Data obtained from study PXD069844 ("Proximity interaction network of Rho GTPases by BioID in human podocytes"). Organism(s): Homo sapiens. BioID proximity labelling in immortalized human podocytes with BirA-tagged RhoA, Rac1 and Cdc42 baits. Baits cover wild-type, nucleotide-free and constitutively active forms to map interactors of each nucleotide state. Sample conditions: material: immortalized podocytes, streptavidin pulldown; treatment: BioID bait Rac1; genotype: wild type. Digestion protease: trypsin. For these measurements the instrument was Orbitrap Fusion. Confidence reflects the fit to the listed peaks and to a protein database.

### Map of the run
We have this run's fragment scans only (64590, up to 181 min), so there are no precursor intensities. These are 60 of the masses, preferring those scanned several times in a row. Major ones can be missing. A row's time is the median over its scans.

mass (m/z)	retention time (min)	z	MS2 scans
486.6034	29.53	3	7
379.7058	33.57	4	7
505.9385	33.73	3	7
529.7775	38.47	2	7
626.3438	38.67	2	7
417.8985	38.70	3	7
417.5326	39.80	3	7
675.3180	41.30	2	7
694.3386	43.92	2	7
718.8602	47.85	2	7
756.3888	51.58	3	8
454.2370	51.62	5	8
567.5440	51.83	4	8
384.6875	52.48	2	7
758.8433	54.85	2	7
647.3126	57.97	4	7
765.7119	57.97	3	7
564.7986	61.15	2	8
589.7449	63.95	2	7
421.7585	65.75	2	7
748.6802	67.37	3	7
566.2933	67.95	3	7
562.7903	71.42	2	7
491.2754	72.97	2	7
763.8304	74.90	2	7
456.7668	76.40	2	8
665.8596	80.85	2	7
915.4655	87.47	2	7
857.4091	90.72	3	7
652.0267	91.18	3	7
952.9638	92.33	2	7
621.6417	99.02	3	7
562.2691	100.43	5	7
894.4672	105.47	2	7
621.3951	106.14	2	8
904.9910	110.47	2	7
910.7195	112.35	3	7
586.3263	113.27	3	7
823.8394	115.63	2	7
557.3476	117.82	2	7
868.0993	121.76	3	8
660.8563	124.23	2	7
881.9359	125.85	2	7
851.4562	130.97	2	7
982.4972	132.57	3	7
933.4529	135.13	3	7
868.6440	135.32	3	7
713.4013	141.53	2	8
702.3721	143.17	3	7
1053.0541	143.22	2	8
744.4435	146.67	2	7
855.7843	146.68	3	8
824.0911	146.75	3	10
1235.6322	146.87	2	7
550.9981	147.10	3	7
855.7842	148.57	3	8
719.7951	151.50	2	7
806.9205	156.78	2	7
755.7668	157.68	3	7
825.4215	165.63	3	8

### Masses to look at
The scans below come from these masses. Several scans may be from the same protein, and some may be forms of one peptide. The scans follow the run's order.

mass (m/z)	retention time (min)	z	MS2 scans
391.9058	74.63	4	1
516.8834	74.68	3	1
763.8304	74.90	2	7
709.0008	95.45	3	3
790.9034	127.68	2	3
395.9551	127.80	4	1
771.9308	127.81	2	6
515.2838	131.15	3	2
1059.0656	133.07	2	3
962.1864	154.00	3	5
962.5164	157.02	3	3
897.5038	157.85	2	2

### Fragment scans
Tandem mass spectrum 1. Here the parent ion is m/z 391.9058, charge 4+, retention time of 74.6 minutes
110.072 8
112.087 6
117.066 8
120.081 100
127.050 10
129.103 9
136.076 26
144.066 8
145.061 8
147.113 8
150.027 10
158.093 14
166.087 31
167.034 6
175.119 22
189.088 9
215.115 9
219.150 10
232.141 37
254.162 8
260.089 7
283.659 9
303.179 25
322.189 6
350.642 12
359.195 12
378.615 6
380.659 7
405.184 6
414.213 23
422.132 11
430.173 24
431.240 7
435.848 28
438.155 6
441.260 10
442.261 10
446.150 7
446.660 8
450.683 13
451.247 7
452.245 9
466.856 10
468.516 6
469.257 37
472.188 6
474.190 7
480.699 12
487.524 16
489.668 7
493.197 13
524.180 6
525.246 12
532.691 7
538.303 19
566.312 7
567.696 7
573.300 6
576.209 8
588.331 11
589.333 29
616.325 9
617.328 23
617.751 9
Sequences that fit:
* SGDAC(+58.01)IAEYQQAGR and a calcium ion in place of two protons (+37.947 Da), position not fixed by the fragments | very likely, 90%
From: Bifunctional ligase/repressor BirA (birA, P06709, Escherichia coli), a common contaminant
Fragment ions:
175.12: y1
232.14: y2
303.18: y3
431.24: y4
480.70: y8 2+
617.75: y10 2+
145.06: b2
260.09: b3
158.09: y1-NH3
215.12: y2-NH3
414.21: y4-NH3
472.19: y8-NH3 2+
127.05: b2-H2O
117.07: a2
112.09: R-NH3 immonium
136.08: Y immonium

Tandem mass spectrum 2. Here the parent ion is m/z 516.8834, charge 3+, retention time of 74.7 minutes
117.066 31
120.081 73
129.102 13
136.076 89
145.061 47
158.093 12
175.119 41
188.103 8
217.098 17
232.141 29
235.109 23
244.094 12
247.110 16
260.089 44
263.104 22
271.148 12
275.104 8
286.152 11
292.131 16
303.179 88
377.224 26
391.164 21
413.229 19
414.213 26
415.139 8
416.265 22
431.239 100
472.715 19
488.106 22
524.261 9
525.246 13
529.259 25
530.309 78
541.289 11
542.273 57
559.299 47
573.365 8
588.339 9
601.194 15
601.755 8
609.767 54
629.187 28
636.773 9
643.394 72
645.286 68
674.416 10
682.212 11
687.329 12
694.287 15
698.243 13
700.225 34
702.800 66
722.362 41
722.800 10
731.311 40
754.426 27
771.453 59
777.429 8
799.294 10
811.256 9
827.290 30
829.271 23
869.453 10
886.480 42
Compared with scan 1, this peptide measures about 15.97 Da lighter. Shared peaks include scan 1's b2, b3, y1, y2, y3 and y4. Moved by the same mass, divided by the ion's charge: that scan's y8 2+ to 472.72, y10 2+ to 609.77.
Sequences that fit:
* SGDAC(+58.01)IAEYQQAGR and a sodium ion in place of a proton (+21.982 Da), position not fixed by the fragments | very likely, 90%
From: Bifunctional ligase/repressor BirA (birA, P06709, Escherichia coli), a common contaminant
Fragment ions:
175.12: y1
232.14: y2
303.18: y3
431.24: y4
559.30: y5
722.36: y6
472.72: y8 2+
529.26: y9 2+
609.77: y10 2+
645.29: y11 2+
702.80: y12 2+
731.31: y13 2+
145.06: b2
260.09: b3
827.29: b8
158.09: y1-NH3
286.15: y3-NH3
413.23: y4-H2O
414.21: y4-NH3
542.27: y5-NH3
636.77: y11-NH3 2+
694.29: y12-NH3 2+
722.80: y13-NH3 2+
117.07: a2
799.29: a8
244.09: internal GDA
292.13: internal YQ
136.08: Y immonium

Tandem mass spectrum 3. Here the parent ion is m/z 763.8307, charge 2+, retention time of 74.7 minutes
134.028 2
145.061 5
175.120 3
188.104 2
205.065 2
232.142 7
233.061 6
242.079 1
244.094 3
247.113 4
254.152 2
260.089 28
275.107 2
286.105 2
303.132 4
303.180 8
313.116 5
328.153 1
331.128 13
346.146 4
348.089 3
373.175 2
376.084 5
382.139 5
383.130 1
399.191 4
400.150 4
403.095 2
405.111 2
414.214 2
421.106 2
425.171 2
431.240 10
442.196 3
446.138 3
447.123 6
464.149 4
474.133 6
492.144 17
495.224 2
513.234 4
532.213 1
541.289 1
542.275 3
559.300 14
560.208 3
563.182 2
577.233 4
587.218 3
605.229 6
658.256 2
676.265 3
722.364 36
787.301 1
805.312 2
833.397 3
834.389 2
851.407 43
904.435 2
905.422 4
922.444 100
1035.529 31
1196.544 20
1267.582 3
Compared with scan 2, the neutral mass is about 21.98 Da lighter. The peaks in common include scan 2's b2, b3, y1, y2, y3, y4, y5 and y6. Shifted by that mass: scan 2's b8 to 805.31.
Sequences that fit:
* SGDAC(+58.01)IAEYQQAGR | near certain, 99%
From: Bifunctional ligase/repressor BirA (birA, P06709, Escherichia coli), a common contaminant
Fragment ions:
175.12: y1
232.14: y2
303.18: y3
431.24: y4
559.30: y5
722.36: y6
851.41: y7
922.44: y8
1035.53: y9
1196.54: y10
1267.58: y11
145.06: b2
260.09: b3
331.13: b4
492.14: b5
605.23: b6
676.27: b7
805.31: b8
414.21: y4-NH3
542.28: y5-NH3
833.40: y7-H2O
904.44: y8-H2O
905.42: y8-NH3
242.08: b3-H2O
313.12: b4-H2O
474.13: b5-H2O
587.22: b6-H2O
658.26: b7-H2O
787.30: b8-H2O
303.13: a4
464.15: a5
577.23: a6
205.07: internal AC(+58.01)-CO
233.06: internal AC(+58.01)
244.09: internal GDA
247.11: internal C(+58.01)I-CO
275.11: internal C(+58.01)I
346.15: internal AC(+58.01)I
348.09: internal DAC(+58.01)
405.11: internal GDAC(+58.01)

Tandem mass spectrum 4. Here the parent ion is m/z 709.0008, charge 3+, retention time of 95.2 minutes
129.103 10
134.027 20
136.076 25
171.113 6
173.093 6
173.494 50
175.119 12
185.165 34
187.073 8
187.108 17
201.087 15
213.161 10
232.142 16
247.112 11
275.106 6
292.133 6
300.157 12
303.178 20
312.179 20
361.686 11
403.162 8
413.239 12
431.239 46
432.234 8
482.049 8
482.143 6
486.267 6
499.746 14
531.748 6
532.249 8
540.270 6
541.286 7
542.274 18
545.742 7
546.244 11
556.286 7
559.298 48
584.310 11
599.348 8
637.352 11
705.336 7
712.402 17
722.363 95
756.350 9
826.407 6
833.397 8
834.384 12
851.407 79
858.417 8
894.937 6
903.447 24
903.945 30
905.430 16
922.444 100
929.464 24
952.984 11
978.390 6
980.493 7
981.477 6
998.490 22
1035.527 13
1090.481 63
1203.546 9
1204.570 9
Relative to scan 3, this peptide measures about 598.33 Da heavier. Recurring here: that scan's y2, y3, y4, y5, y6, y7, y8 and y9. Moved by the same mass: that scan's b3 to 858.42 (b8 here), b4 to 929.46 (b9 here), b5 to 1090.48 (b10 here).
Sequences that fit:
* IGELK(+58.01)SGDAC(+58.01)IAEYQQAGR | likely, 70%
From: Bifunctional ligase/repressor BirA (birA, P06709, Escherichia coli), a common contaminant, if the peptide is right
Fragment ions:
175.12: y1
232.14: y2
303.18: y3
431.24: y4
559.30: y5
722.36: y6
361.69: y6 2+
851.41: y7
922.44: y8
1035.53: y9
171.11: b2
300.16: b3
413.24: b4
599.35: b5
858.42: b8
929.46: b9
1090.48: b10
545.74: b10 2+
542.27: y5-NH3
705.34: y6-NH3
833.40: y7-H2O
834.38: y7-NH3
173.09: internal AE-CO
187.07: internal GE
201.09: internal AE
247.11: internal C(+58.01)I-CO
275.11: internal C(+58.01)I
292.13: internal YQ
136.08: Y immonium

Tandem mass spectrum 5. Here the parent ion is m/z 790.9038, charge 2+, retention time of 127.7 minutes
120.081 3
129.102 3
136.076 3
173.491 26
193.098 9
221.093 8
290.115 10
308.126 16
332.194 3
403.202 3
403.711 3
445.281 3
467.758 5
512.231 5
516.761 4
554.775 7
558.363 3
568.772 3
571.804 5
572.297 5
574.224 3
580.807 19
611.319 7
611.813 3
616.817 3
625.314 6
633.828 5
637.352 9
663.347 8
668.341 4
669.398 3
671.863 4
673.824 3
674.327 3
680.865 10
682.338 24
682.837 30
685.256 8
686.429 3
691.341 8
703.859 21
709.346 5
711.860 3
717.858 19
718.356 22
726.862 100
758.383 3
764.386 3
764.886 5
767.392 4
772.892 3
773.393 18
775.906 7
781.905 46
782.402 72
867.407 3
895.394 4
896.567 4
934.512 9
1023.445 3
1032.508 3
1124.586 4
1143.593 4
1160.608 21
Sequences that fit:
* GYSLPEPIQLLNAK + a calcium ion in place of two protons (+37.947 Da) (site open) | very likely, 90%
From: Bifunctional ligase/repressor BirA (birA, P06709, Escherichia coli), a common contaminant
Fragment ions:
332.19: y3
445.28: y4
558.36: y5
686.43: y6
896.57: y8
1160.61: y10
580.81: y10 2+
637.35: y11 2+
680.87: y12 2+
221.09: b2
308.13: b3
685.26: b6
895.39: b8
1023.45: b9
129.10: y1-H2O
669.40: y6-NH3
1143.59: y10-NH3
571.80: y10-H2O 2+
572.30: y10-NH3 2+
671.86: y12-H2O 2+
290.12: b3-H2O
403.20: b4-H2O
193.10: a2
781.91: parent-H2O 2+
782.40: parent-NH3 2+
136.08: Y immonium

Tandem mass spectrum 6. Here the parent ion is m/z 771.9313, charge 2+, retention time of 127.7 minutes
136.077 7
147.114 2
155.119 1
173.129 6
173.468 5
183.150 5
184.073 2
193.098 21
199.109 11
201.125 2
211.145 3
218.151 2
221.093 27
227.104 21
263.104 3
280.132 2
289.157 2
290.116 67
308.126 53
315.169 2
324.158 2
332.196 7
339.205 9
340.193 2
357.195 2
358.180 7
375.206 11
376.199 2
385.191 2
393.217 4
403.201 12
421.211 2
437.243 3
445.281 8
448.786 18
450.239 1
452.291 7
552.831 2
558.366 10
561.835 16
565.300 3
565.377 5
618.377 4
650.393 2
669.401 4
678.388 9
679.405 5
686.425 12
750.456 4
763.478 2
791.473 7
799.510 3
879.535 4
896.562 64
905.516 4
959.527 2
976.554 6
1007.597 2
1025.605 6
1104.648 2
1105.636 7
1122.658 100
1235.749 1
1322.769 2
Relative to scan 5, this peptide measures about 37.95 Da lighter. The peaks in common include scan 5's b2, b3, y3, y4, y5, y6 and y8. Shifted by that mass, divided by the ion's charge: scan 5's y10 to 1122.66, y10 2+ to 561.84, y11 2+ to 618.38.
Sequences that fit:
* GYSLPEPIQLLNAK | near certain, 99%
From: Bifunctional ligase/repressor BirA (birA, P06709, Escherichia coli), a common contaminant
Fragment ions:
147.11: y1
218.15: y2
332.20: y3
445.28: y4
558.37: y5
686.43: y6
799.51: y7
896.56: y8
448.79: y8 2+
1025.61: y9
1122.66: y10
561.84: y10 2+
1235.75: y11
618.38: y11 2+
1322.77: y12
221.09: b2
308.13: b3
421.21: b4
201.13: y2-NH3
315.17: y3-NH3
669.40: y6-NH3
879.54: y8-NH3
1007.60: y9-H2O
1104.65: y10-H2O
1105.64: y10-NH3
552.83: y10-H2O 2+
290.12: b3-H2O
403.20: b4-H2O
193.10: a2
280.13: a3
393.22: a4
183.15: internal LP-CO
199.11: internal PE-CO
211.15: internal LP
227.10: internal PE
324.16: internal PEP
339.21: internal PIQ
437.24: internal LPEP
452.29: internal PIQL
565.30: internal PEPIQ
565.38: internal PIQLL
678.39: internal PEPIQL
136.08: Y immonium

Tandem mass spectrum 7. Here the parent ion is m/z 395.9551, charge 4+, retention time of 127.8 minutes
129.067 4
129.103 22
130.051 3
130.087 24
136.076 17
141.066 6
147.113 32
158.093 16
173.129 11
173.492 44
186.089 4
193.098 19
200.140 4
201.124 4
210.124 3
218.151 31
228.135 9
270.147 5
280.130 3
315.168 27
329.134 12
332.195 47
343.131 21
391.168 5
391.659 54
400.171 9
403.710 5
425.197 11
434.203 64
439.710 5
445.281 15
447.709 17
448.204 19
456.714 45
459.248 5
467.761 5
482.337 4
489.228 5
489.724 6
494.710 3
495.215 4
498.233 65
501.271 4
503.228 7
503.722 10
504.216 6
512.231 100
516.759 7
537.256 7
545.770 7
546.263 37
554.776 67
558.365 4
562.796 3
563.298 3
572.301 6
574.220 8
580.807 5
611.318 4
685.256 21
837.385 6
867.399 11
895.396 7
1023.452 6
The same neutral mass as scan 5, at another charge and at about the same time. The peaks in common include that scan's b6, b8, b9, y3, y4, y5 and y10 2+.
Sequences that fit:
* GYSLPEPIQLLNAK with a calcium ion in place of two protons (+37.947 Da); the site is not settled | very likely, 90%
From: Bifunctional ligase/repressor BirA (birA, P06709, Escherichia coli), a common contaminant
Fragment ions:
147.11: y1
218.15: y2
332.20: y3
445.28: y4
558.37: y5
580.81: y10 2+
685.26: b6
895.40: b8
1023.45: b9
129.10: y1-H2O
130.09: y1-NH3
200.14: y2-H2O
201.12: y2-NH3
315.17: y3-NH3
193.10: a2
280.13: a3
867.40: a8
136.08: Y immonium

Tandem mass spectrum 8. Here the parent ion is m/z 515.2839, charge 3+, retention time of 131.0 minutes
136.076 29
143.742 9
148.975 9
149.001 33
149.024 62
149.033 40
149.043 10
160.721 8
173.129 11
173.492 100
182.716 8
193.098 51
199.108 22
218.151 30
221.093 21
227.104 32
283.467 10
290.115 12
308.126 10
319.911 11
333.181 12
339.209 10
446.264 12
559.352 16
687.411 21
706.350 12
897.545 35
Compared with scan 6, the neutral mass is about 0.98 Da heavier. Recurring here: scan 6's b2, b3 and y2. Shifted by that mass: that scan's y3 to 333.18, y4 to 446.26, y5 to 559.35, y6 to 687.41, y8 to 897.55.
Sequences that fit:
* GYSLPEPIQLLN(+0.98)AK | near certain, 99%
From: Bifunctional ligase/repressor BirA (birA, P06709, Escherichia coli), a common contaminant
Fragment ions:
218.15: y2
333.18: y3
446.26: y4
559.35: y5
687.41: y6
897.55: y8
221.09: b2
308.13: b3
290.12: b3-H2O
193.10: a2
136.08: Y immonium

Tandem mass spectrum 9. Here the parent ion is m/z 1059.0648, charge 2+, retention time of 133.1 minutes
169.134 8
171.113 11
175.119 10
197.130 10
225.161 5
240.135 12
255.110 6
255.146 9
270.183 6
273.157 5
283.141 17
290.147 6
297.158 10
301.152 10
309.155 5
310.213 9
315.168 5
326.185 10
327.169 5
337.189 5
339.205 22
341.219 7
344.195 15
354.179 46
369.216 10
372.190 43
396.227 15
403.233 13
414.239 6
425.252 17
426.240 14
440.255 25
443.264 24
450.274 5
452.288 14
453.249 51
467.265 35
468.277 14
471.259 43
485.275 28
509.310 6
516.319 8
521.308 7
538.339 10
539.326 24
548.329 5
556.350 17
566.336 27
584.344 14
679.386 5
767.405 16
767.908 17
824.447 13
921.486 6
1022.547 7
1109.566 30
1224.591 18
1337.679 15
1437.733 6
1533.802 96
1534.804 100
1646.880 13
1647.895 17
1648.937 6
Sequences that fit:
* GGSVAVLPVIDSTNQYLLDR | near certain, 99%
From: Bifunctional ligase/repressor BirA (birA, P06709, Escherichia coli), a common contaminant
Fragment ions:
175.12: y1
290.15: y2
403.23: y3
516.32: y4
679.39: y5
921.49: y7
1109.57: y9
1224.59: y10
1337.68: y11
1533.80: y13
767.41: y13 2+
1646.88: y14
301.15: b4
372.19: b5
471.26: b6
584.34: b7
283.14: b4-H2O
354.18: b5-H2O
453.25: b6-H2O
566.34: b7-H2O
273.16: a4
344.20: a5
443.26: a6
556.35: a7
169.13: internal PV-CO
171.11: internal VA
197.13: internal PV
270.18: internal VAV
310.21: internal VLP
315.17: internal GSVA
767.91: y13 2+ M+1
1534.80: y13 M+1
1647.90: y14 M+1

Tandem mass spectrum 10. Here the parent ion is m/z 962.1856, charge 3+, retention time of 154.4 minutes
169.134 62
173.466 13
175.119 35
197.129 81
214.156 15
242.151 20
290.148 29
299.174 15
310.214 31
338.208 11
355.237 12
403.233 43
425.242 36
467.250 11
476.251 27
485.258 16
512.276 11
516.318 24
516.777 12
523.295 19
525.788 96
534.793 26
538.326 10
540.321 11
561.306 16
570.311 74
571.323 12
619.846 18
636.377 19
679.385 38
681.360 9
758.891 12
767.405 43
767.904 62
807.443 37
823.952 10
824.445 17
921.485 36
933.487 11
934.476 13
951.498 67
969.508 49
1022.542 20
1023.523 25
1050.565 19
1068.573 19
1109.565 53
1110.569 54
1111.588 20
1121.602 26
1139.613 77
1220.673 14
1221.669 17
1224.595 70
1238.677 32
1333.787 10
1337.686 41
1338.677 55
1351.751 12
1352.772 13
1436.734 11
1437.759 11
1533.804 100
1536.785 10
Compared with scan 9, this peptide measures about 767.42 Da heavier. The peaks in common include scan 9's y4, y5, y7, y9, y10, y11, y13 and y13 2+. Moved by the same mass: that scan's b4 to 1068.57 (b11 here), b5 to 1139.61 (b12 here), b6 to 1238.68 (b13 here).
Sequences that fit:
* QILGQLDGGSVAVLPVIDSTNQYLLDR | near certain, 99%
From: Bifunctional ligase/repressor BirA (birA, P06709, Escherichia coli), a common contaminant
Fragment ions:
175.12: y1
290.15: y2
403.23: y3
516.32: y4
679.39: y5
807.44: y6
921.49: y7
1022.54: y8
1109.57: y9
1224.60: y10
1337.69: y11
1436.73: y12
1533.80: y13
767.41: y13 2+
823.95: y14 2+
242.15: b2
355.24: b3
540.32: b5
969.51: b10
1068.57: b11
1139.61: b12
1238.68: b13
758.89: y13-NH3 2+
338.21: b3-NH3
523.30: b5-NH3
636.38: b6-NH3
951.50: b10-H2O
1050.57: b11-H2O
1121.60: b12-H2O
1220.67: b13-H2O
214.16: a2
169.13: internal PV-CO
197.13: internal PV
299.17: internal LGQ
310.21: internal VLP
425.24: internal PVID
512.28: internal PVIDS
767.90: y13 2+ M+1
1110.57: y9 M+1
1221.67: b13-H2O M+1

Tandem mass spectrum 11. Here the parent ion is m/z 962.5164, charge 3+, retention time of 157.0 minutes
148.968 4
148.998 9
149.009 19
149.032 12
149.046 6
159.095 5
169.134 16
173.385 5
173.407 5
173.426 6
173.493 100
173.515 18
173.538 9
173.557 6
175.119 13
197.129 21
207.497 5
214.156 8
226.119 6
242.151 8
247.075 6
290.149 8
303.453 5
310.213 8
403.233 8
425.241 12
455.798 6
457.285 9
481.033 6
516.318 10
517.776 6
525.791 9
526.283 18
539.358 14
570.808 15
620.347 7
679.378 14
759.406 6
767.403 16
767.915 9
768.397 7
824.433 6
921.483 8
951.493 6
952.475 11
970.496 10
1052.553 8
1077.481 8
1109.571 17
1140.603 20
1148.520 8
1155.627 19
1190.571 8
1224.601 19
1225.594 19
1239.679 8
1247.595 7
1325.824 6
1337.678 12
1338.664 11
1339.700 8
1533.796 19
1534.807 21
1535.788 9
Against scan 10, this peptide measures about 0.99 Da heavier. The peaks in common include scan 10's y4, y5, y7, y9, y10, y11, y13 and y13 2+. Moved by the same mass: that scan's b10 to 970.50, b12 to 1140.60, b13 to 1239.68.
Sequences that fit:
* QILGQ(+0.98)LDGGSVAVLPVIDSTNQYLLDR | toss-up, 55%
* Q(+0.98)ILGQLDGGSVAVLPVIDSTNQYLLDR | long shot, 30%
From: Bifunctional ligase/repressor BirA (birA, P06709, Escherichia coli), a common contaminant
Fragment ions, taking the likeliest candidate:
175.12: y1
290.15: y2
403.23: y3
516.32: y4
679.38: y5
921.48: y7
1109.57: y9
1224.60: y10
1337.68: y11
1533.80: y13
767.40: y13 2+
242.15: b2
970.50: b10
1140.60: b12
1239.68: b13
952.48: b10-H2O
1052.55: b11-NH3
214.16: a2
310.21: internal VLP
425.24: internal PVID
1225.59: y10 M+1
1534.81: y13 M+1

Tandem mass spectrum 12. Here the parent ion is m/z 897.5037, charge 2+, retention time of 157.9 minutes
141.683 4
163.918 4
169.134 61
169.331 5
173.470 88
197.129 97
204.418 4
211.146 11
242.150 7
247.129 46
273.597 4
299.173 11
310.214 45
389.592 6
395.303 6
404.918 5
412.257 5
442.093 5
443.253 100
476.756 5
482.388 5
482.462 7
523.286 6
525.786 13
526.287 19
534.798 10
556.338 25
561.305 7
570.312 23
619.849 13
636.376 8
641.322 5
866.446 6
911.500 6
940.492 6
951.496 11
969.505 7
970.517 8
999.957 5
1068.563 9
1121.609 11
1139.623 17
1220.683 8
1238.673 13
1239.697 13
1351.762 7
Compared with scan 10, the neutral mass is about 1090.54 Da lighter. Shared peaks include scan 10's b2, b10, b11, b12 and b13. Moved by the same mass: scan 10's y13 to 443.25 (y4 here).
Sequences that fit:
* QILGQLDGGSVAVLPVID | very likely, 90%
From: Bifunctional ligase/repressor BirA (birA, P06709, Escherichia coli), a common contaminant
Fragment ions:
247.13: y2
443.25: y4
556.34: y5
242.15: b2
412.26: b4
969.51: b10
1068.56: b11
1139.62: b12
1238.67: b13
1351.76: b14
523.29: b5-NH3
636.38: b6-NH3
951.50: b10-H2O
1121.61: b12-H2O
1220.68: b13-H2O
299.17: internal LGQ
310.21: internal VLP
970.52: b10 M+1

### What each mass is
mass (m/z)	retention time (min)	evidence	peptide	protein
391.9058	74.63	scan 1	SGDAC(+58.01)IAEYQQAGR with a calcium ion in place of two protons (+37.947 Da) (unlocalised)	birA of Escherichia coli, a contaminant
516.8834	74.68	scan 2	SGDAC(+58.01)IAEYQQAGR plus a sodium ion in place of a proton (+21.982 Da), site not determined	birA of Escherichia coli, a contaminant
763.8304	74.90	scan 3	SGDAC(+58.01)IAEYQQAGR	birA of Escherichia coli, a contaminant
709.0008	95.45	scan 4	IGELK(+58.01)SGDAC(+58.01)IAEYQQAGR (uncertain)	birA of Escherichia coli, a contaminant, if the peptide is right
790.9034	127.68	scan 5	GYSLPEPIQLLNAK with a calcium ion in place of two protons (+37.947 Da); the site is not settled	birA of Escherichia coli, a contaminant
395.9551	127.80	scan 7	GYSLPEPIQLLNAK and a calcium ion in place of two protons (+37.947 Da), position not fixed by the fragments	birA of Escherichia coli, a contaminant
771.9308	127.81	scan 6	GYSLPEPIQLLNAK	birA of Escherichia coli, a contaminant
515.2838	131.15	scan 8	GYSLPEPIQLLN(+0.98)AK	birA of Escherichia coli, a contaminant
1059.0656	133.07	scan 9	GGSVAVLPVIDSTNQYLLDR	birA of Escherichia coli, a contaminant
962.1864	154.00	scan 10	QILGQLDGGSVAVLPVIDSTNQYLLDR	birA of Escherichia coli, a contaminant
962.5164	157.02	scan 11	QILGQ(+0.98)LDGGSVAVLPVIDSTNQYLLDR (site uncertain)	birA of Escherichia coli, a contaminant
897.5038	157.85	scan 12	QILGQLDGGSVAVLPVID	birA of Escherichia coli, a contaminant

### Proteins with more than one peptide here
- Scans 1, 2, 3, 5, 6, 7, 8, 9, 10, 11 and 12: 5 peptides of Bifunctional ligase/repressor BirA (birA, P06709, Escherichia coli), a common contaminant. These scans cover residues 57-97 and 103-116 of its 321 residues. Scan 4 may belong here too.